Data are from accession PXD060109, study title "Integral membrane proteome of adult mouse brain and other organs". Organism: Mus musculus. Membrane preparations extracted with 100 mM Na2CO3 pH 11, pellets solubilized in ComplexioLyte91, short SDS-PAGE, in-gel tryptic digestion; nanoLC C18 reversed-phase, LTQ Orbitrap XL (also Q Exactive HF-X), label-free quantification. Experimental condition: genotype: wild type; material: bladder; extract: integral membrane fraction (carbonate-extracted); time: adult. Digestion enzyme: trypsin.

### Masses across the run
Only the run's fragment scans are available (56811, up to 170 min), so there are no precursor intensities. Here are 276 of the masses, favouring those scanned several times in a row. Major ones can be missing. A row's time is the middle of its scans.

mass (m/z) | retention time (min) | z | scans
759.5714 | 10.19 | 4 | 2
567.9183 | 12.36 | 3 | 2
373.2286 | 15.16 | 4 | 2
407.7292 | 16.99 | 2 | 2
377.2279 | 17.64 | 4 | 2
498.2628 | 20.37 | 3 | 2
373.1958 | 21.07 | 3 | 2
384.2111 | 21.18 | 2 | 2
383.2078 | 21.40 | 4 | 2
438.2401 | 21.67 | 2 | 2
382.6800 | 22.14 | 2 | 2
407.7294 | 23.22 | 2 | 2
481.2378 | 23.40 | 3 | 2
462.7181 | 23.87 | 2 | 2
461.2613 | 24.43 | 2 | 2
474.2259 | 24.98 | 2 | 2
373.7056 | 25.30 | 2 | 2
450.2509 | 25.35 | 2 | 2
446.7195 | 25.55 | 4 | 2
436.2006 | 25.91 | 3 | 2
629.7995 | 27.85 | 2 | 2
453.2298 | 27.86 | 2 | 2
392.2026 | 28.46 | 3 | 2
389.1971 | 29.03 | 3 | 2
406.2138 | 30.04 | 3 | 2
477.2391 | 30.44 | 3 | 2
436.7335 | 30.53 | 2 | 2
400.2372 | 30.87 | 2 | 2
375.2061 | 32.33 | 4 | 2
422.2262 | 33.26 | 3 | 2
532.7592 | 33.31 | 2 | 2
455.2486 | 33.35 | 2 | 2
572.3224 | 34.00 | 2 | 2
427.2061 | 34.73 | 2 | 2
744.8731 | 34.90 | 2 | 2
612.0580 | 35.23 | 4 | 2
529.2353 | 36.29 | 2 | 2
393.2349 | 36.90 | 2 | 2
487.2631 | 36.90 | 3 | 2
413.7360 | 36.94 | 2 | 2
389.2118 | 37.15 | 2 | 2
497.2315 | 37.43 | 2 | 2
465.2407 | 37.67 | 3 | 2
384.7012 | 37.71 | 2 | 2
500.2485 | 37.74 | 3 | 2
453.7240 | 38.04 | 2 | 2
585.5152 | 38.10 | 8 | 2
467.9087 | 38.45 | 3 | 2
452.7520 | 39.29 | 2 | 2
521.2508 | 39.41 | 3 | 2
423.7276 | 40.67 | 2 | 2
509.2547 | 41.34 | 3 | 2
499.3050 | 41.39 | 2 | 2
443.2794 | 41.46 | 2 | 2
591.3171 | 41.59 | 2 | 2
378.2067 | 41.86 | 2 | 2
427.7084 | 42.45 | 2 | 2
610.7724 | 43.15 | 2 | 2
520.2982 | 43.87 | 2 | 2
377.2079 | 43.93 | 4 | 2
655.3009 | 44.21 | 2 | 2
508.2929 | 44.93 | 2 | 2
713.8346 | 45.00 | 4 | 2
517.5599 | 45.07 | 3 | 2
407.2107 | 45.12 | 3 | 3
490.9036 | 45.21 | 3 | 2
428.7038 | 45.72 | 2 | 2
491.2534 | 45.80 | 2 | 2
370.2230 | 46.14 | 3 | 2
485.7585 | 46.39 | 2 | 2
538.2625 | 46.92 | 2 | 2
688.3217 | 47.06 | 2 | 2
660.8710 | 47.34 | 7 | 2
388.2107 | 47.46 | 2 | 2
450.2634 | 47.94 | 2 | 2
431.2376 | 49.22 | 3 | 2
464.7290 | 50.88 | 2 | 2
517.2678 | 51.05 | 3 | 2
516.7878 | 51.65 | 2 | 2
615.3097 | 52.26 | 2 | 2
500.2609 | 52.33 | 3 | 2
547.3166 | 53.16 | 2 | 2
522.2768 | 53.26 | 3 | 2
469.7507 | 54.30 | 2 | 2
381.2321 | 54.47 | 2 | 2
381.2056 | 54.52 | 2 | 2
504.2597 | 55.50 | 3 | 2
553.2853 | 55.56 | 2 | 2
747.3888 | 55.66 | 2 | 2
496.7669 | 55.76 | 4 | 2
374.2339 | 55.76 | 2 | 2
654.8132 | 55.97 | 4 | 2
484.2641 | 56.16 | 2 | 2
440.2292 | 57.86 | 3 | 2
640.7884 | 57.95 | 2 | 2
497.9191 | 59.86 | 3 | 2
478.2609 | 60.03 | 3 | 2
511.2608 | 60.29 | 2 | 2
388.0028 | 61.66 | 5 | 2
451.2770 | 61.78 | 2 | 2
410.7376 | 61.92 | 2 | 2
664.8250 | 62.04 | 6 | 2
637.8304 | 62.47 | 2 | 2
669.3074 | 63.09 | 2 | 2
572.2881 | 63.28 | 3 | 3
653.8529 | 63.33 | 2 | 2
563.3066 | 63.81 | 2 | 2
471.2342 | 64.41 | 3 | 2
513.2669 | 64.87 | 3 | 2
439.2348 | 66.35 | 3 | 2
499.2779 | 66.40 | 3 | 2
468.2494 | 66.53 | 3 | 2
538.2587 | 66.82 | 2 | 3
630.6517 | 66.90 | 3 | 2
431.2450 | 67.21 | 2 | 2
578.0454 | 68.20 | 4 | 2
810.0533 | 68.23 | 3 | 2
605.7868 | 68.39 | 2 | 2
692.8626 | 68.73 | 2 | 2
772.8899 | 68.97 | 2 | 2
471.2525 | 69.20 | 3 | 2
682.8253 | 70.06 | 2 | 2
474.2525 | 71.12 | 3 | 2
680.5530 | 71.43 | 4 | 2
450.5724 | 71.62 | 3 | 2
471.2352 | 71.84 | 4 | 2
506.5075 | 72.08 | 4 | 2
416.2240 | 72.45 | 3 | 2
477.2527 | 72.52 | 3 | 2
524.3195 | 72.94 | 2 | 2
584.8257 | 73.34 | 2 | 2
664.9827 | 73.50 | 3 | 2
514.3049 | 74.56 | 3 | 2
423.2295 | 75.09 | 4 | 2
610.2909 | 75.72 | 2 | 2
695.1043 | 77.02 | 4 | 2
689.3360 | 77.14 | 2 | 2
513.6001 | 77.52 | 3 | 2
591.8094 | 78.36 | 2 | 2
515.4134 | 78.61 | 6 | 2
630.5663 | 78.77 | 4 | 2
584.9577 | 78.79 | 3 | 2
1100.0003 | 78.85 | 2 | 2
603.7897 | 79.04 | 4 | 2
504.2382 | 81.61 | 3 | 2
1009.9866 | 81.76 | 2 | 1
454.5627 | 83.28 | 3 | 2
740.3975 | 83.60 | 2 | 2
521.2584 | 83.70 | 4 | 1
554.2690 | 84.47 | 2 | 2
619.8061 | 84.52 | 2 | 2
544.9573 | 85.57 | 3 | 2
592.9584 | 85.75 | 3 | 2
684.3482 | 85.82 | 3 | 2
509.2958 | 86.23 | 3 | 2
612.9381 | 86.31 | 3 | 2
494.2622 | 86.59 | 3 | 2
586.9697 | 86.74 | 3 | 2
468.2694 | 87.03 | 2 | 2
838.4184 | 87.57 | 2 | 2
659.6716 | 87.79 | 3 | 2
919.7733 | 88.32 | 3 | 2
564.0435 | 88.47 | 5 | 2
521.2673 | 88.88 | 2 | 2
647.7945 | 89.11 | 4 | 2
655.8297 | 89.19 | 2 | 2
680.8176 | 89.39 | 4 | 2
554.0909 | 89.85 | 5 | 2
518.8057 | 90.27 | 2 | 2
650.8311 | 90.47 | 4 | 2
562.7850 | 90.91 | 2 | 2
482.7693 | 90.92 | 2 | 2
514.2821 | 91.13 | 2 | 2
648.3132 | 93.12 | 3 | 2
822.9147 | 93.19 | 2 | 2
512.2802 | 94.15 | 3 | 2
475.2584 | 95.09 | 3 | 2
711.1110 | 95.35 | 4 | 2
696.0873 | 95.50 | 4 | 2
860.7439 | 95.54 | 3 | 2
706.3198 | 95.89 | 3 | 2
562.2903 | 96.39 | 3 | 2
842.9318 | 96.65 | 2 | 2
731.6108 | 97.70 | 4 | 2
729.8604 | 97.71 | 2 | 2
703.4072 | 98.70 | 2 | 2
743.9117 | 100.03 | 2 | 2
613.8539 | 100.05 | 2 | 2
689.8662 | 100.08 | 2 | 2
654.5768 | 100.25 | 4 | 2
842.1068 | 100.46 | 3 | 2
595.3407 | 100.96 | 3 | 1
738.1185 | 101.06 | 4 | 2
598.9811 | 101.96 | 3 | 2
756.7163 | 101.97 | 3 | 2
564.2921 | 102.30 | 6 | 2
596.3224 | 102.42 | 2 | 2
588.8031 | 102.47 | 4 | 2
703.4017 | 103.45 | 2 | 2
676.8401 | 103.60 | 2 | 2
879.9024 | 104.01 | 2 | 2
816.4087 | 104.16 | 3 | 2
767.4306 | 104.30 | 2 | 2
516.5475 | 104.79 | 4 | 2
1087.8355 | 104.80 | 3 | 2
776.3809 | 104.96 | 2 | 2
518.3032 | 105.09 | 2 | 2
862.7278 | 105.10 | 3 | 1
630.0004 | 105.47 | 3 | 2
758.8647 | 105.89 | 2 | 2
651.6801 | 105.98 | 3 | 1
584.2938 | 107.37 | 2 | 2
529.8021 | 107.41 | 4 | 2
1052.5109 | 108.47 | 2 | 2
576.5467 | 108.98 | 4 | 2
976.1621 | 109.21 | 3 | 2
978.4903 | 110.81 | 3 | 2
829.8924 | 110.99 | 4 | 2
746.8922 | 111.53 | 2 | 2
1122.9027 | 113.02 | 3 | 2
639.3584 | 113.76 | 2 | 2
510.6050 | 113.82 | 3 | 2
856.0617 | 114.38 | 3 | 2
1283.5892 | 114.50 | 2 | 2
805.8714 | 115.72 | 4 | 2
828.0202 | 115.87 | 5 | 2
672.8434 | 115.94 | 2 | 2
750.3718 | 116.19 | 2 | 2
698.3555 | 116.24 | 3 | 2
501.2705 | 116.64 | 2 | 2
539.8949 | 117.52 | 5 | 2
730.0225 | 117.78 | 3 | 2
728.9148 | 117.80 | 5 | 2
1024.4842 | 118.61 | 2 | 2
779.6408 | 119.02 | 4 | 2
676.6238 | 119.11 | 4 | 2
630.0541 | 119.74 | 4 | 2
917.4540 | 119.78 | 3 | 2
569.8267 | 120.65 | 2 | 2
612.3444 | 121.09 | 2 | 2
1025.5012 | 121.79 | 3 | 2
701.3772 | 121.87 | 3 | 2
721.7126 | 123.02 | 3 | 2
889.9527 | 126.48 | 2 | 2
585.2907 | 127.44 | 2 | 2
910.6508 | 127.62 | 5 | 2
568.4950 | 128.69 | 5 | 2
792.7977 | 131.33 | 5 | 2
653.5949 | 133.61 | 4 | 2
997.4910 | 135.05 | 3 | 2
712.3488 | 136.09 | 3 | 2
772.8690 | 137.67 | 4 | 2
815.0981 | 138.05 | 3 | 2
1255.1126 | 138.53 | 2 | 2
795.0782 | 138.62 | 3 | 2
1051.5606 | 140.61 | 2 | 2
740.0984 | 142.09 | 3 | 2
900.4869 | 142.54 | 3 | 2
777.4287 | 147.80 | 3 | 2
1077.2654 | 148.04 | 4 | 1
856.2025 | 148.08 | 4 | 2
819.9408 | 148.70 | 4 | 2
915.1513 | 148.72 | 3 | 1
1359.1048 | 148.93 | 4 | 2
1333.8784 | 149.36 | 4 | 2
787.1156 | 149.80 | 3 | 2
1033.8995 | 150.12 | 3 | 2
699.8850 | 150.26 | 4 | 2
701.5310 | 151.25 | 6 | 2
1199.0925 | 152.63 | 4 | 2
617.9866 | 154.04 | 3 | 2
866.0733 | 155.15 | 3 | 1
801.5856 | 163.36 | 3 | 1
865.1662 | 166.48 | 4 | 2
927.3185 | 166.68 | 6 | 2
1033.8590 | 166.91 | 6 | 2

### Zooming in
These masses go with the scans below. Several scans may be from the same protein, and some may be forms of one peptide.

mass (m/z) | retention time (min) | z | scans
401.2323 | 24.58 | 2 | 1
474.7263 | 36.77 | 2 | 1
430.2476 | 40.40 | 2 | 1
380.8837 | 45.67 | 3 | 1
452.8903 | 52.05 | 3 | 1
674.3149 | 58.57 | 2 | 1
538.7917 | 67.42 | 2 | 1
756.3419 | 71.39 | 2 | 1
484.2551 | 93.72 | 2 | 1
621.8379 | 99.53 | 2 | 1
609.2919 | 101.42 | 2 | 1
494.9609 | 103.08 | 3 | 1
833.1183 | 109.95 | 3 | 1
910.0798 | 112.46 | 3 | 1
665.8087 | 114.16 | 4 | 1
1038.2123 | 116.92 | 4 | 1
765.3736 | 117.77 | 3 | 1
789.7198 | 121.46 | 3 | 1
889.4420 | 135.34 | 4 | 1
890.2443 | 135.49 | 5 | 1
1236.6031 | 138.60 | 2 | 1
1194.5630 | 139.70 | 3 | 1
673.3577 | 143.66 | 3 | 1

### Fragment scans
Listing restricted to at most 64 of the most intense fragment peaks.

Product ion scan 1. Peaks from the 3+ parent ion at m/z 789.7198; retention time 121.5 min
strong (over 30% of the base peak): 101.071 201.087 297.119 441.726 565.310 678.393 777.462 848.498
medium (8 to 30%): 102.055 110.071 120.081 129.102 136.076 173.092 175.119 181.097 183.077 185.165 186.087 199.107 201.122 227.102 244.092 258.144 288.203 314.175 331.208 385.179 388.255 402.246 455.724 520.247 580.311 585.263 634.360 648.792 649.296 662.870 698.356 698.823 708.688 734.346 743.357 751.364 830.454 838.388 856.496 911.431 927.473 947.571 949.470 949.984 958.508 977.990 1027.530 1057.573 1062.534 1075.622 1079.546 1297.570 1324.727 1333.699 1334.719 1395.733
Peak assignments: imm. Q 101.071 | y1 175.119 | imm. Y 136.076 | y11^2 662.870 | y7 958.508 | y6 830.454 | y2 288.203 | y18^3 708.688 | y11 1324.727 | imm. H 110.071 | y10^2 634.360 | y4 580.311 | y8 1057.573 | a1 102.055 | y16^2 949.470 | y18^2 1062.534 | b2 244.092
Assignment: ENPETEEDVGPIVQHIYELR (firm)
Protein: Integrin alpha-V (Itgav, P43406)

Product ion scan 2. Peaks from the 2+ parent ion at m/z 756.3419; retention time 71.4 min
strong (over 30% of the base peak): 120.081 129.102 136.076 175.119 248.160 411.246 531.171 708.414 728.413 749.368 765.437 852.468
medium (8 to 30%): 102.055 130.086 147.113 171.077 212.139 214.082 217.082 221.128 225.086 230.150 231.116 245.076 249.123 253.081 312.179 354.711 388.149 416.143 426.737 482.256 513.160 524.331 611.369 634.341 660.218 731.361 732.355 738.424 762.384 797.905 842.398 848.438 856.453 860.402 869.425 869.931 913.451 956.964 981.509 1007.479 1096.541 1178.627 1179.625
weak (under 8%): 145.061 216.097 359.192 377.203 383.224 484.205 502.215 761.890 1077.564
Peak assignments: none made
Assignment: no peptide assigned

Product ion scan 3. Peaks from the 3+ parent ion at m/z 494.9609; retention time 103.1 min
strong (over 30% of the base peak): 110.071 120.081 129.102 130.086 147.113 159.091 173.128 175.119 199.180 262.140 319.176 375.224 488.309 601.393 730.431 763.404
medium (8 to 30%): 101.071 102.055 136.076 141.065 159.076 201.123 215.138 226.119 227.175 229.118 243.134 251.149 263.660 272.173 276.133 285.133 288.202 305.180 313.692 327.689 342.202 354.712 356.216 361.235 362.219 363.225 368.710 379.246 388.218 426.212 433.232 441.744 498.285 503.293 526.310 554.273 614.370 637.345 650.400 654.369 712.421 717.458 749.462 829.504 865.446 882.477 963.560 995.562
Peak assignments: imm. F 120.081 | y2 262.140 | y3 375.224 | b5-NH3^2 319.176 | y1-H2O 129.102 | y5 601.393 | y1 147.113 | y4 488.309 | y6 730.431 | imm. H 110.071 | internal LL-CO 199.180 | y1-NH3 130.086 | b4^2 263.660 | internal LL 227.175 | b5 654.369 | y7 829.504 | internal VE-CO 201.123 | imm. Q 101.071 | b5-NH3 637.345 | imm. E 102.055 | internal VEL 342.202 | b3 379.246 | internal HF 285.133 | b5^2 327.689 | internal LH 251.149 | internal EL 243.134 | b8^2 498.285 | internal EL-CO 215.138 | b4 526.310 | b7^2 441.744 | internal VE 229.118 | b3-NH3 362.219 | b8 995.562 | y6-H2O 712.421 | internal ELL 356.216 | b7 882.477 | internal FQ 276.133 | b6-NH3^2 368.710 | b7-NH3^2 433.232 | b7-NH3 865.446 | b3-H2O 361.235
Assignment: KLHFQVELLLDK (firm)
Protein: Integrin alpha-V (Itgav, P43406)

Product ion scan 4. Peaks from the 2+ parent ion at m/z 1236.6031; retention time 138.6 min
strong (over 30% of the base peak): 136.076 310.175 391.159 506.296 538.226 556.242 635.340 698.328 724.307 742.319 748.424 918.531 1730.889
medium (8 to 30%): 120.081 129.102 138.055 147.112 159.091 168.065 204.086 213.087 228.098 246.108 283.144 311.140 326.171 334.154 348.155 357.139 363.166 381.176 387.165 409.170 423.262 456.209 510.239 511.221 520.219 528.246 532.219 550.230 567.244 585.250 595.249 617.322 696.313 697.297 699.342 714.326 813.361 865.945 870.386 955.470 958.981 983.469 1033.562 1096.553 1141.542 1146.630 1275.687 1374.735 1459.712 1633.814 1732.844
Peak assignments: y5 635.340 | y16 1730.889 | y6 748.424 | y8 918.531 | imm. Y 136.076 | b5-H2O 538.226 | b6 742.319 | b4-H2O 391.159 | y2 310.175 | b6-H2O 724.307 | b5 556.242 | internal LPD 326.171 | y9 1033.562 | imm. F 120.081 | imm. W 159.091 | internal PGSDVE 585.250 | a5 528.246 | b3 246.108 | internal YF 311.140 | internal PGSD 357.139 | y16^2 865.945 | b3-H2O 228.098 | b4 409.170 | y17^2 958.981 | y10 1146.630 | internal FW 334.154 | a6 714.326 | internal PD 213.087 | y11 1275.687 | y1-H2O 129.102 | internal PGSDV 456.209 | y3 423.262 | internal YF-CO 283.144 | y1 147.112 | y15 1633.814 | a4 381.176 | y5-H2O 617.322 | y12 1374.735
Assignment: SGTYFWPGSDVEIDGILPDIYK (firm)
Protein: Ectonucleotide pyrophosphatase/phosphodiesterase family member 1 (Enpp1, P06802)

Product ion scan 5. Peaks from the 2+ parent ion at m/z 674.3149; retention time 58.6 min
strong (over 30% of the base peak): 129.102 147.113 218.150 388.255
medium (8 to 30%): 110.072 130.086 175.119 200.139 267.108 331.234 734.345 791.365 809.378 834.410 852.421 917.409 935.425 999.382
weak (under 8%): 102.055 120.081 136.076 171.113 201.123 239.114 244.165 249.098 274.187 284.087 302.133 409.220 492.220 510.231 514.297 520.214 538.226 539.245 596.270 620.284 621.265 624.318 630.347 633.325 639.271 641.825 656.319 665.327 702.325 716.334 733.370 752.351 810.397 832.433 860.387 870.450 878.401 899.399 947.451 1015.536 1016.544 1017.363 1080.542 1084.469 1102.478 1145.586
Peak assignments: y2 218.150 | y1 147.113 | y1-H2O 129.102 | y4 388.255 | imm. H 110.072 | y1-NH3 130.086 | b8-H2O 791.365 | b7-H2O 734.345 | y2-H2O 200.139 | b8 809.378 | b10-H2O 999.382 | y3 331.234 | b6-H2O 621.265 | b5 538.226 | b5-H2O 520.214 | b6 639.271 | y6 596.270 | b7 752.351 | y2-NH3 201.123 | internal HT 239.114 | y5 539.245 | y9 947.451 | y8 810.397 | b3-H2O 284.087 | a5 510.231 | internal HTLG 409.220 | internal LG 171.113 | a1 102.055
Assignment: EGDVHTLGC(+47.98)GIAK (good)
Protein: Integrin alpha-V (Itgav, P43406)

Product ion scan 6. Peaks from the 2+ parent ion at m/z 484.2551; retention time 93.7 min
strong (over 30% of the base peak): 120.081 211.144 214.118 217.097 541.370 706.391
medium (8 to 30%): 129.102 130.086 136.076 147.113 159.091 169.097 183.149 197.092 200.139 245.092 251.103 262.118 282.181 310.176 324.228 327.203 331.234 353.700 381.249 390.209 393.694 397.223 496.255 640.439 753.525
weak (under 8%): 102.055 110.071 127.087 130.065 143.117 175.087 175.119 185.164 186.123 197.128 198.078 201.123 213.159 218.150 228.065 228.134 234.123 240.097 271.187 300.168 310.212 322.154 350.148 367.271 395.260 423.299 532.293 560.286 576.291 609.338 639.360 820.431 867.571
Peak assignments: imm. F 120.081 | y5 706.391 | imm. W 159.091 | y3 496.255 | y1-H2O 129.102 | b2-NH3 245.092 | internal PLW 397.223 | imm. Y 136.076 | b2 262.118 | y2 310.176 | y1 147.113 | y5^2 353.700 | y1-NH3 130.086 | y4 609.338 | a2 234.123 | internal PLWY 560.286 | y6 820.431
Assignment: FNPLWYK (firm)
Protein: Ectonucleotide pyrophosphatase/phosphodiesterase family member 1 (Enpp1, P06802)

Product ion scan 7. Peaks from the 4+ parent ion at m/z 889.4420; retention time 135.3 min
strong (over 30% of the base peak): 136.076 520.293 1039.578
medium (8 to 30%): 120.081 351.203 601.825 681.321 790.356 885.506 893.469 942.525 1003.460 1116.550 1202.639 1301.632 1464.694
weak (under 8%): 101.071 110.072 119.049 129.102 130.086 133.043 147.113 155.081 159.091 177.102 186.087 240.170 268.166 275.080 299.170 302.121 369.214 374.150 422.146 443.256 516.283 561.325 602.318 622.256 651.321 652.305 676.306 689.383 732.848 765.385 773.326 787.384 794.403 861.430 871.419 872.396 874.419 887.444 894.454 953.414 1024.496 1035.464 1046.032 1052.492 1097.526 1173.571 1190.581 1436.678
Peak assignments: y10 1039.578 | imm. Y 136.076 | y10^2 520.293 | imm. F 120.081 | b13 1464.694 | b12 1301.632 | y11 1202.639 | y9 942.525 | b10 1116.550 | b9 1003.460 | internal PGPV 351.203 | y11^2 601.825 | y8 885.506 | y8^2 443.256 | internal PG 155.081 | y1 147.113 | y6 689.383 | b11 1173.571 | b13^2 732.848 | y1-H2O 129.102 | y19^2 1046.032 | a2 177.102 | internal C(+57.02)N 275.080 | internal NA 186.087 | internal PGI 268.166 | b12^2 651.321 | internal PGITF 516.283 | imm. Q 101.071 | internal PGIT 369.214 | y5 561.325 | imm. C(cam) 133.043 | b7 787.384 | internal C(+57.02)NV 374.150 | imm. H 110.072 | internal NAL 299.170 | y1-NH3 130.086 | b8 874.419
Assignment: GFFNALHSELGQYPGITFC(+57.02)NVYPGPVQSDIVK (good)
Protein: Dehydrogenase/reductase SDR family member 7 (Dhrs7, Q9CXR1)

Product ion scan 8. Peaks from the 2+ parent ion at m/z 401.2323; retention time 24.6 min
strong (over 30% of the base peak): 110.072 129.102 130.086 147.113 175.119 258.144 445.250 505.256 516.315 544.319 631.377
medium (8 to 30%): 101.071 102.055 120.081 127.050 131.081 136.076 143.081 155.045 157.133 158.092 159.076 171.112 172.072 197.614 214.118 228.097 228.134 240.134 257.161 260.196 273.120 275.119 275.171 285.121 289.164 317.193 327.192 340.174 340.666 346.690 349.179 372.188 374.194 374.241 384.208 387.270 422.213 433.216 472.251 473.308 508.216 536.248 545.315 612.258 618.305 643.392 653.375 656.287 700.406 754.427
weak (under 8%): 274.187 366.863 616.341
Peak assignments: y1 175.119 | y5 544.319 | b3 258.144 | y4 445.250 | b2 159.076 | imm. Q 101.071 | y1-NH3 158.092 | y7 700.406 | y3 317.193 | b3-H2O 240.134 | a2 131.081 | y6 643.392
Assignment: TGVVQAAR (firm)
Protein: Alpha-catulin (Ctnnal1, O88327)

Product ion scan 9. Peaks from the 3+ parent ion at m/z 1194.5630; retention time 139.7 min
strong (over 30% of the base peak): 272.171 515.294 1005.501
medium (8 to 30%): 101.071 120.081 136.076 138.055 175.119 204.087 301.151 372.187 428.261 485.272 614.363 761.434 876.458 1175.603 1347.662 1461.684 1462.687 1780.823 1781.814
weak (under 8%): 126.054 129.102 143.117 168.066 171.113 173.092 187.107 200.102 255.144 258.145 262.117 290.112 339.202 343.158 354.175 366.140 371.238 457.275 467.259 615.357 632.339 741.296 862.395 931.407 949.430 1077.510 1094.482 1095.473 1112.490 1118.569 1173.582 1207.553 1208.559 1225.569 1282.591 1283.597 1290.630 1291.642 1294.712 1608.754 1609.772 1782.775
Peak assignments: y2 272.171 | y5 515.294 | y9 1005.501 | b4 372.187 | imm. Y 136.076 | y11 1175.603 | y17 iso1 1781.814 | imm. F 120.081 | y1 175.119 | y4 428.261 | y7 761.434 | y13 1347.662 | b5 485.272 | b3 301.151 | y8 876.458 | y17 1780.823 | y6 614.363 | imm. Q 101.071 | y14 iso1 1462.687 | y14 1461.684 | internal LG 171.113 | b10-NH3 1095.473 | b10-H2O 1094.482 | b10 1112.490 | b6 632.339 | internal AQ 200.102 | y12 iso1 1291.642 | b2 173.092 | internal SVA 258.145 | y12 1290.630 | b11 1225.569 | b12 iso1 1283.597 | y15 1608.754 | b12 1282.591 | y2-NH3 255.144 | a5 457.275 | b4-H2O 354.175 | internal LG-CO 143.117 | y3 371.238 | y10 1118.569 | internal SV 187.107 | internal FN 262.117 | b9 949.430 | b9-H2O 931.407 | b5-H2O 467.259 | b11-NH3 1208.559 | b11-H2O 1207.553 | b8 862.395
Assignment: TAQAIFDDSYLGYSVAVGDFNGDGIEDFVSGVPR (firm)
Protein: Integrin alpha-V (Itgav, P43406)

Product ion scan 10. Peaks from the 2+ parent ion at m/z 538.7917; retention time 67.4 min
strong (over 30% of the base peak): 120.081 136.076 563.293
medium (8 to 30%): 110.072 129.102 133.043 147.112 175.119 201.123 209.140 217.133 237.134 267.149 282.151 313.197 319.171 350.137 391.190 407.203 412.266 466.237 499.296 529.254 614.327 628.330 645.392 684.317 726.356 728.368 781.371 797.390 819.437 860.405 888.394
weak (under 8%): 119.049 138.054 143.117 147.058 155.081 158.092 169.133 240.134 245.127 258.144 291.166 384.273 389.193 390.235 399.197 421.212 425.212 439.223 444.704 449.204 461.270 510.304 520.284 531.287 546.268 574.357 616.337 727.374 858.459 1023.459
Peak assignments: none made
Assignment: not identified
Part of the spectrum fits: RGVVSDNC(+57.02)YPFSGR (3+, m/z 538.59): y1 175.119 | b3 313.197 | y3 319.171 | b4 412.266 | b5 499.296 | y5 563.293 | b6 614.327 | y6 726.356 | b7 728.368 | b8 888.394

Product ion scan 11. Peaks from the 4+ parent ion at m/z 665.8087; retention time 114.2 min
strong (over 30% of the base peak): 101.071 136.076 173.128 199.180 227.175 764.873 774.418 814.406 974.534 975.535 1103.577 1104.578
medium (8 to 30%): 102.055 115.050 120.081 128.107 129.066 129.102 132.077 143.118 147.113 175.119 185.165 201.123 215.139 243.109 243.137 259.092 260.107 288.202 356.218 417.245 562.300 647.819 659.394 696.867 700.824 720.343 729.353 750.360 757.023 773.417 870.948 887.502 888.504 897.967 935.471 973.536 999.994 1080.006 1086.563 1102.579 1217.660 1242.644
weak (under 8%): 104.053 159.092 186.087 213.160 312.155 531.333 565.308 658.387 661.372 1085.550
Peak assignments: y12^2 764.873 | y13^2 814.406 | imm. Y 136.076 | imm. Q 101.071 | y11^2 729.353 | b3 243.109 | imm. F 120.081 | y1-H2O 129.102 | y14^2 870.948 | y15^2 935.471 | y17^2 1080.006 | imm. E 102.055 | b2 115.050 | y16^2 999.994 | y1 147.113 | y10^2 647.819 | y17^3 720.343 | imm. M 104.053 | y4 565.308
Assignment: GGQMQC(+57.02)EELVAYLRDESEFRDK (firm)
Protein: Integrin alpha-V (Itgav, P43406)

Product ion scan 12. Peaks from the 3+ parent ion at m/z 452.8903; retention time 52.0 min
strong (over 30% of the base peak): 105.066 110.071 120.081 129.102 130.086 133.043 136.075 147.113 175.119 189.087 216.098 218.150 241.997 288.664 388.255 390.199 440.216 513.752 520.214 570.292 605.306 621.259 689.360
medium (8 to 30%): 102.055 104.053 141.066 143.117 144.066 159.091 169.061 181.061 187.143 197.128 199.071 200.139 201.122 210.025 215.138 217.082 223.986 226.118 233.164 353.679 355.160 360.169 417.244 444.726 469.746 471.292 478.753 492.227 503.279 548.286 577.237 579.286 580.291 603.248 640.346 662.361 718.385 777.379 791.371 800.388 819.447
Compared with scan 5, the neutral mass is about 9.03 Da heavier. Recurring here: scan 5's y1, y2 and y4. Moved by the same mass: scan 5's y5 to 548.286, y6 to 605.306.
Peak assignments: y1-H2O 129.102 | y6 605.306 | y1 147.113 | imm. H 110.071 | y2 218.150 | b6-H2O 621.259 | y4 388.255 | b5-H2O 520.214 | y1-NH3 130.086 | imm. C(cam) 133.043 | b2-H2O 169.061 | y5 548.286 | b8-H2O 791.371 | a1 102.055 | y2-H2O 200.139 | y2-NH3 201.122 | y9-H2O^2 469.746 | y9^2 478.753 | y7 718.385
Assignment: EGDVHTLGC(+57.02)GIAK (firm)
Protein: Integrin alpha-V (Itgav, P43406)

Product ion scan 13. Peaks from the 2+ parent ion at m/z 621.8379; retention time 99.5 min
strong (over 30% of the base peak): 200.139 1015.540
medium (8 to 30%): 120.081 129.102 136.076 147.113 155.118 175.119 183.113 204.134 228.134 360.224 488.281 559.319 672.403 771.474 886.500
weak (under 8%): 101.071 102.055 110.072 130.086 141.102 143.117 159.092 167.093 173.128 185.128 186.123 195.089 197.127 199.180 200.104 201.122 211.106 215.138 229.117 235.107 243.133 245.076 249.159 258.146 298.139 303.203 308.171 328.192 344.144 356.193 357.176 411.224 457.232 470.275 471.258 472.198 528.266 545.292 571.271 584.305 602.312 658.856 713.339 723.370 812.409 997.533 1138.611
Peak assignments: a2 200.139 | y10 1015.540 | y6 559.319 | b2 228.134 | y7 672.403 | y1-H2O 129.102 | y9 886.500 | y4 360.224 | y2 204.134 | y8 771.474 | y5 488.281 | y1 147.113 | b4 472.198 | b3 357.176 | y5-NH3 471.258 | y1-NH3 130.086 | y10-H2O 997.533 | imm. E 102.055 | internal IE-CO 215.138 | internal EDV 344.144 | y3 303.203 | internal IE 243.133 | b2-NH3 211.106 | b5 571.271 | y7-NH3^2 328.192 | imm. Q 101.071 | internal AQGV 356.193 | internal ED 245.076 | y2-H2O 186.123 | internal IEDV 457.232 | internal AQ 200.104 | internal IA 185.128
Assignment: NIEDVIAQGVGK (firm)
Protein: Large ribosomal subunit protein P2 (Rplp2, P99027)

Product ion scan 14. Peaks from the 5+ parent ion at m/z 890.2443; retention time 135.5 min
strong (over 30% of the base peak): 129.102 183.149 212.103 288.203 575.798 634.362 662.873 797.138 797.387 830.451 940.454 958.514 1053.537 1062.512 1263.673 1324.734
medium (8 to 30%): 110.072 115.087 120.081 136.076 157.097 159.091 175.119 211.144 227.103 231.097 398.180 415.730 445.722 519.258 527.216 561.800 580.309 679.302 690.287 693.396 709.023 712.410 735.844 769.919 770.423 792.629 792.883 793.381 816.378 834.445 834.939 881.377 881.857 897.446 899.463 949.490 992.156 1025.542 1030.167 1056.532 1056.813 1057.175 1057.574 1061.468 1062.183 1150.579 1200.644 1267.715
Compared with scan 1, the neutral mass is about 2080.05 Da heavier. Shared peaks include that scan's y4, y6, y7, y8, y10^2, y11, y11^2 and y16^2.
Peak assignments: b10 1053.537 | b12 1263.673 | y11^2 662.873 | b11^2 575.798 | a2 129.102 | internal PN 212.103 | internal LP-CO 183.149 | y10^2 634.362 | y6 830.451 | y2 288.203 | y7 958.514 | b9 940.454 | y11 1324.734 | y12^2 712.410 | b8 793.381 | y4 580.309 | y10 1267.715 | y16^2 949.490 | y13^2 iso1 770.423 | y8 1057.574 | imm. F 120.081 | y13^2 769.919 | y5 693.396 | y26^3 1062.183 | y1 175.119 | y14^2 834.445 | imm. Y 136.076 | internal PNW 398.180 | internal LP 211.144 | imm. H 110.072 | internal PNWEY 690.287 | b11 1150.579 | internal PE 227.103 | imm. W 159.091 | b2 157.097 | a10 1025.542 | internal ET 231.097 | y6^2 415.730
Assignment: GVSSPDHIFLPIPNWEYKENPETEEDVGPIVQHIYELR (firm)
Protein: Integrin alpha-V (Itgav, P43406)

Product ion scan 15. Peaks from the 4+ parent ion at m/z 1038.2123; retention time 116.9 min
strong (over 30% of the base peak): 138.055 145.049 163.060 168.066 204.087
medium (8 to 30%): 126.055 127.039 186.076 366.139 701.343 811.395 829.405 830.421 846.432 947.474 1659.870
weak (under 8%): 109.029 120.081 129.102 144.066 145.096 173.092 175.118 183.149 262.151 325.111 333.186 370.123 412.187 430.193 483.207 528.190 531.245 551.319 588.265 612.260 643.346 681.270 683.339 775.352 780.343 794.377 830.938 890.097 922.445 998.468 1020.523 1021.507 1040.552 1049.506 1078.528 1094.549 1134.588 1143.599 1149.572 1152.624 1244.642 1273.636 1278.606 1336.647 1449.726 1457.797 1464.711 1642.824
Peak assignments: none made
Assignment: no peptide assigned

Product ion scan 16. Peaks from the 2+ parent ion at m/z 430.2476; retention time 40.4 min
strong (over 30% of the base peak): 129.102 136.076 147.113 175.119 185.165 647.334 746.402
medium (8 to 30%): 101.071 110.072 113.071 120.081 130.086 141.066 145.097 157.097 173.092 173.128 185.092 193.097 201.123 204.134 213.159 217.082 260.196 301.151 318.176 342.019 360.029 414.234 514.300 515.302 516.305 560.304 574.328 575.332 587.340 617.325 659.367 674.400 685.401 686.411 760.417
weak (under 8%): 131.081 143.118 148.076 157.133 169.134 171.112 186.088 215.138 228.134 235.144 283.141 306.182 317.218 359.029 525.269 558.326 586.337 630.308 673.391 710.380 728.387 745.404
Peak assignments: a2 185.165 | y6 647.334 | y1-H2O 129.102 | y1 147.113 | y2 204.134 | y3 318.176 | y1-NH3 130.086 | b2 213.159 | y7 760.417 | y3-NH3 301.151 | y5 560.304 | y4-NH3 414.234 | y6-NH3 630.308
Assignment: VISELNGK (good)
Protein: Large ribosomal subunit protein P2 (Rplp2, P99027)

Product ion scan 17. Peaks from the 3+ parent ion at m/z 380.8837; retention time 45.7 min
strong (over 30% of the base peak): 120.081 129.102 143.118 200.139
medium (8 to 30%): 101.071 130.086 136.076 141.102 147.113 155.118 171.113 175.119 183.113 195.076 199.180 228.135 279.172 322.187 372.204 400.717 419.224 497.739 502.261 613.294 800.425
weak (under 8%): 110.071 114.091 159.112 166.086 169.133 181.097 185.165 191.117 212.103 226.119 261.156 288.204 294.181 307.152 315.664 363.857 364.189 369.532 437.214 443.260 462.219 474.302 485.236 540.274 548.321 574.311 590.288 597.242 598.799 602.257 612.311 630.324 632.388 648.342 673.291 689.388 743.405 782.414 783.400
Peak assignments: a2 200.139 | y1-H2O 129.102 | y9 800.425 | y9^2 400.717 | y1 147.113 | y7-NH3 613.294 | b2 228.135 | y1-NH3 130.086 | imm. Q 101.071 | y7-NH3^2 307.152 | y7^2 315.664 | y7-H2O 612.311 | y9-NH3 783.400 | y7 630.324 | y9-H2O 782.414
Assignment: NLLAVGGQSPGK (speculative)
Protein: Zfp114 protein (Zfp114, B2RRA8), if the peptide is right

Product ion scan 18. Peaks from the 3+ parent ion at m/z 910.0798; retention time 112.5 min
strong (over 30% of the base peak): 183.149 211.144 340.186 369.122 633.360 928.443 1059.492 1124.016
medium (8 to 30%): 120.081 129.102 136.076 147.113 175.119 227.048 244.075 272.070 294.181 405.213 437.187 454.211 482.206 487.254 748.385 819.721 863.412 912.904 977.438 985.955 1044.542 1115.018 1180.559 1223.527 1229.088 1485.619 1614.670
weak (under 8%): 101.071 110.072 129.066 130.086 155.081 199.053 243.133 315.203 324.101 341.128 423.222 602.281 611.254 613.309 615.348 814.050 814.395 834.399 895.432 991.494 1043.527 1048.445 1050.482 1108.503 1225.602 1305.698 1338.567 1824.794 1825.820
Peak assignments: internal PI-CO 183.149 | y5 633.360 | y19^2 1124.016 | y18^2 1059.492 | internal PIE 340.186 | b3 369.122 | internal PI 211.144 | y16^2 928.443 | y2 294.181 | y21^3 819.721 | b2 272.070 | y17^2 985.955 | y1-H2O 129.102 | a4 454.211 | b4 482.206 | y20^2 1180.559 | imm. F 120.081 | y19-H2O^2 1115.018 | y21^2 1229.088 | y1 147.113 | b13-H2O 1485.619 | y6 748.385 | imm. Y 136.076 | y8-H2O^2 487.254 | y9-H2O 1044.542 | y3-H2O 405.213 | y7 863.412 | y17-NH3^2 977.438 | a2 244.075 | y3 423.222 | y1-NH3 130.086 | a3 341.128 | internal PIEFD 602.281 | b18^2 1048.445 | b5 611.254 | y14^2 834.399 | y10^2 613.309 | internal IE 243.133 | y18-H2O^2 1050.482 | y10 1225.602 | y5-H2O 615.348
Assignment: C(+57.02)Q(-17.03)PIEFDSTGNRDYAKDDPLEFK (good)
Protein: Integrin alpha-V (Itgav, P43406)

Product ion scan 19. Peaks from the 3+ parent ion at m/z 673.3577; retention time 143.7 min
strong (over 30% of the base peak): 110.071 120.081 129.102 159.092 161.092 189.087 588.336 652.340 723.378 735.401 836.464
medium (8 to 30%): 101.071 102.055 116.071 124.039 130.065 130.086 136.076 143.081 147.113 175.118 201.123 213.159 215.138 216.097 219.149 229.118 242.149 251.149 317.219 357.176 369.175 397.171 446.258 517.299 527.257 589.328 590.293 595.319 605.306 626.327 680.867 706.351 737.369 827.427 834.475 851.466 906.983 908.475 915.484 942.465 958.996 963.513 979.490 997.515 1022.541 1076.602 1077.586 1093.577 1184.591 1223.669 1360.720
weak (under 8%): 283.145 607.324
Peak assignments: imm. F 120.081 | a2 161.092 | y7 735.401 | imm. H 110.071 | y6 588.336 | b2 189.087 | y1-H2O 129.102 | y12^2 680.867 | y11 1223.669 | y9 963.513 | imm. Q 101.071 | y10 1076.602 | y5 517.299 | y16-NH3^2 906.983 | y12 1360.720 | y1 147.113 | y3 317.219 | y8 834.475 | internal AA 143.081 | internal DL 229.118 | y15^2 851.466 | y16^2 915.484 | y4 446.258 | b10 1184.591 | y17^2 958.996 | imm. E 102.055 | internal SQ 216.097 | y1-NH3 130.086 | b8 942.465 | internal DL-CO 201.123 | internal QDL 357.176 | internal HFLE 527.257 | internal IH 251.149
Assignment: TSQDLIHFLEVFAAEGLK (firm)
Protein: Alpha-catulin (Ctnnal1, O88327)

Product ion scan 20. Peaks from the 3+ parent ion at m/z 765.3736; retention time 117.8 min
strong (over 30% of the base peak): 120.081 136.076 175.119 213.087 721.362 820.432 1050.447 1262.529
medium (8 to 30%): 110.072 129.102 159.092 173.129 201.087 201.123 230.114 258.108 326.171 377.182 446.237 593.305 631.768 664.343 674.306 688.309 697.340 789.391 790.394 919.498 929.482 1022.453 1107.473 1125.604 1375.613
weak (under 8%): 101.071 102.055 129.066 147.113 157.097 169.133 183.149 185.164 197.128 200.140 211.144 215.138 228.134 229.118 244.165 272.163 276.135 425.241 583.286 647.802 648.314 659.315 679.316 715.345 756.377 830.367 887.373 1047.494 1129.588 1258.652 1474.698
Peak assignments: y7 721.362 | y8 820.432 | b10 1050.447 | internal PD 213.087 | imm. Y 136.076 | y1 175.119 | imm. F 120.081 | b12 1262.529 | internal VG-CO 129.102 | internal PDL 326.171 | y9 919.498 | y6 664.343 | y5 593.305 | y4 446.237 | y15^2 790.394 | b13^2 688.309 | b13 1375.613 | a10 1022.453 | internal DL-CO 201.123 | b12^2 631.768 | b3 230.114 | a2 101.071 | b14 1474.698 | internal VGA 228.134 | b8 830.367 | internal GAF 276.135 | internal PDLV 425.241 | internal VG 157.097 | y11-H2O 1129.588 | b2 129.066 | internal DL 229.118 | b7 715.345
Assignment: GATDVDRN(+0.98)GYPDLVVGAFGVDR (good)
Protein: Integrin alpha-V (Itgav, P43406)

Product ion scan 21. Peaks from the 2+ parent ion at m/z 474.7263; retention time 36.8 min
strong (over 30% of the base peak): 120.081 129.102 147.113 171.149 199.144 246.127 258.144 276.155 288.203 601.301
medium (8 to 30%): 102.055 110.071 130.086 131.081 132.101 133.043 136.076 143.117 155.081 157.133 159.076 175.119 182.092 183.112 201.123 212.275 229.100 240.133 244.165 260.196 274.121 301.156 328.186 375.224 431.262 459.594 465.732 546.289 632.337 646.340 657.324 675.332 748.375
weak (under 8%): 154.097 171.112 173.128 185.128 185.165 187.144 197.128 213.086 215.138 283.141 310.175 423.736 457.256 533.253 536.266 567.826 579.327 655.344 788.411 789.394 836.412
Peak assignments: y1-H2O 129.102 | a2 246.127 | y1 147.113 | y5 546.289 | y1-NH3 130.086 | y6 675.332 | imm. E 102.055 | a1 133.043 | y6-H2O 657.324 | b2 274.121 | y2 260.196 | y4 431.262 | y7 788.411
Assignment: C(+57.02)LEN(+0.98)GNLK (good)
Protein: Dehydrogenase/reductase SDR family member 7 (Dhrs7, Q9CXR1)

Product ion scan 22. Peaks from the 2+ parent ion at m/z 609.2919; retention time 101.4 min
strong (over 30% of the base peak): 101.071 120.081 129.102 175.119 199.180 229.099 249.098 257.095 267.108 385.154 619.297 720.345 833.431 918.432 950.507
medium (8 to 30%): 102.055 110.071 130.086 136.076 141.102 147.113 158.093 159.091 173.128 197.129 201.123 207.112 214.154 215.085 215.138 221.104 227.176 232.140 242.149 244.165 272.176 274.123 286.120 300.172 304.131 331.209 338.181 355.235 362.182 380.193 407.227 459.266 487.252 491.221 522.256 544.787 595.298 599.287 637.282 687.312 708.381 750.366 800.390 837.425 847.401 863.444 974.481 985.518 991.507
Peak assignments: y6 720.345 | b3 385.154 | imm. Q 101.071 | y5 619.297 | y7 833.431 | y1 175.119 | b2 257.095 | a2 229.099 | y2 232.140 | internal LQI 355.235 | y4 459.266 | y1-NH3 158.093 | y3 331.209 | b5 599.287
Assignment: C(+39.99)LQITC(+57.02)QVGR (fair)
Protein: Integrin alpha-V (Itgav, P43406), if the peptide is right

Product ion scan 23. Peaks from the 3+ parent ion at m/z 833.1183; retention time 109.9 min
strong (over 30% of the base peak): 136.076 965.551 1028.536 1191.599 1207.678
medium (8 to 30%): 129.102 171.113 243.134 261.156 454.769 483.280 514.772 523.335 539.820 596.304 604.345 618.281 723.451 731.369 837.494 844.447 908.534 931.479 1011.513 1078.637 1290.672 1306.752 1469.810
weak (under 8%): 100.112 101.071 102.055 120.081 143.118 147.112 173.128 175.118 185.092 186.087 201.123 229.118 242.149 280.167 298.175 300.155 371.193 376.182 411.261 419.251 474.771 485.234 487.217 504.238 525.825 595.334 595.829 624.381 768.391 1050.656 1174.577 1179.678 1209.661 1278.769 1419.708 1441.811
Peak assignments: y9 1028.536 | b10 965.551 | b12 1207.678 | y10 1191.599 | imm. Y 136.076 | y9^2 514.772 | b10^2 483.280 | y6 731.369 | b12^2 604.345 | y5 618.281 | b13 1306.752 | b11^2 539.820 | y8 931.479 | b11 1078.637 | b7 723.451 | y1-H2O 129.102 | b5 523.335 | b14 1469.810 | b9^2 454.769 | b8 837.494 | y9-NH3 1011.513 | y2 261.156 | b9 908.534 | internal LE 243.134 | y11 1290.672 | y10^2 596.304 | internal GL 171.113 | y7 844.447 | internal PS 185.092 | internal VT 201.123 | b8^2 419.251 | imm. E 102.055 | y4 504.238 | internal GL-CO 143.118 | internal VT-CO 173.128 | a14 1441.811 | internal PSI 298.175 | b12-NH3^2 595.829 | b10-NH3^2 474.771 | internal PSI-H2O 280.167 | internal NA 186.087 | y1 147.112 | b6 624.381 | internal GLE 300.155 | internal EV 229.118 | y10-NH3 1174.577 | a12 1179.678 | b12-H2O^2 595.334 | y4-NH3 487.217 | imm. Q 101.071 | internal AGLE 371.193 | y3 376.182 | y12 1419.708 | internal PSIL 411.261 | internal AGL 242.149
Assignment: ARPVVTVNAGLEVYPSILNQDNK (firm)
Protein: Integrin alpha-V (Itgav, P43406)

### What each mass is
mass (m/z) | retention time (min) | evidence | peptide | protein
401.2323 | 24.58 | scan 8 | TGVVQAAR | Ctnnal1
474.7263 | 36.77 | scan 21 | C(+57.02)LEN(+0.98)GNLK | Dhrs7
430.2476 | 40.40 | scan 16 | VISELNGK | Rplp2
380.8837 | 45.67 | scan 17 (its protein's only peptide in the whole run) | NLLAVGGQSPGK (only a guess) | Zfp114, if the peptide is right (rests on one peptide)
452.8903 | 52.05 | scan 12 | EGDVHTLGC(+57.02)GIAK | Itgav
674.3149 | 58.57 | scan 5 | EGDVHTLGC(+47.98)GIAK | Itgav
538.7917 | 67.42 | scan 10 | no label | -
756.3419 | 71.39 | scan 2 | no label | -
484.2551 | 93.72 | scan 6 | FNPLWYK | Enpp1
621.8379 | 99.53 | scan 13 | NIEDVIAQGVGK | Rplp2
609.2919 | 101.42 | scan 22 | C(+39.99)LQITC(+57.02)QVGR (uncertain) | Itgav, if the peptide is right
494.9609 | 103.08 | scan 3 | KLHFQVELLLDK | Itgav
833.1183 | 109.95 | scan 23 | ARPVVTVNAGLEVYPSILNQDNK | Itgav
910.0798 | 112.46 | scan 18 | C(+57.02)Q(-17.03)PIEFDSTGNRDYAKDDPLEFK | Itgav
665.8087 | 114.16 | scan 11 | GGQMQC(+57.02)EELVAYLRDESEFRDK | Itgav
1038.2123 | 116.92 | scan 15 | no label | -
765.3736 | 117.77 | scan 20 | GATDVDRN(+0.98)GYPDLVVGAFGVDR | Itgav
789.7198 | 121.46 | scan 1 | ENPETEEDVGPIVQHIYELR | Itgav
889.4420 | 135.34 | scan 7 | GFFNALHSELGQYPGITFC(+57.02)NVYPGPVQSDIVK | Dhrs7
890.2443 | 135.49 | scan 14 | GVSSPDHIFLPIPNWEYKENPETEEDVGPIVQHIYELR | Itgav
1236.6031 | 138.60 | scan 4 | SGTYFWPGSDVEIDGILPDIYK | Enpp1
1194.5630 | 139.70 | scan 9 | TAQAIFDDSYLGYSVAVGDFNGDGIEDFVSGVPR | Itgav
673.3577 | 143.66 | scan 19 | TSQDLIHFLEVFAAEGLK | Ctnnal1

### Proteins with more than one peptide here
- Scans 1, 3, 5, 9, 11, 12, 14, 18, 20 and 23: 9 peptides of Integrin alpha-V (Itgav, P43406). These scans cover residues 97-119, 242-275, 440-461, 467-489, 520-531, 560-581, 776-813 and 892-904 of its 1044 residues. Scan 22 may belong here too.
- Scans 4 and 6: 2 peptides of Ectonucleotide pyrophosphatase/phosphodiesterase family member 1 (Enpp1, P06802). These scans cover residues 278-284 and 299-320 of its 906 residues.
- Scans 7 and 21: 2 peptides of Dehydrogenase/reductase SDR family member 7 (Dhrs7, Q9CXR1). These scans cover residues 94-101 and 212-243 of its 338 residues.
- Scans 8 and 19: 2 peptides of Alpha-catulin (Ctnnal1, O88327). These scans cover residues 138-145 and 618-635 of its 731 residues.
- Scans 13 and 16: 2 peptides of Large ribosomal subunit protein P2 (Rplp2, P99027). These scans cover residues 42-61 of its 115 residues.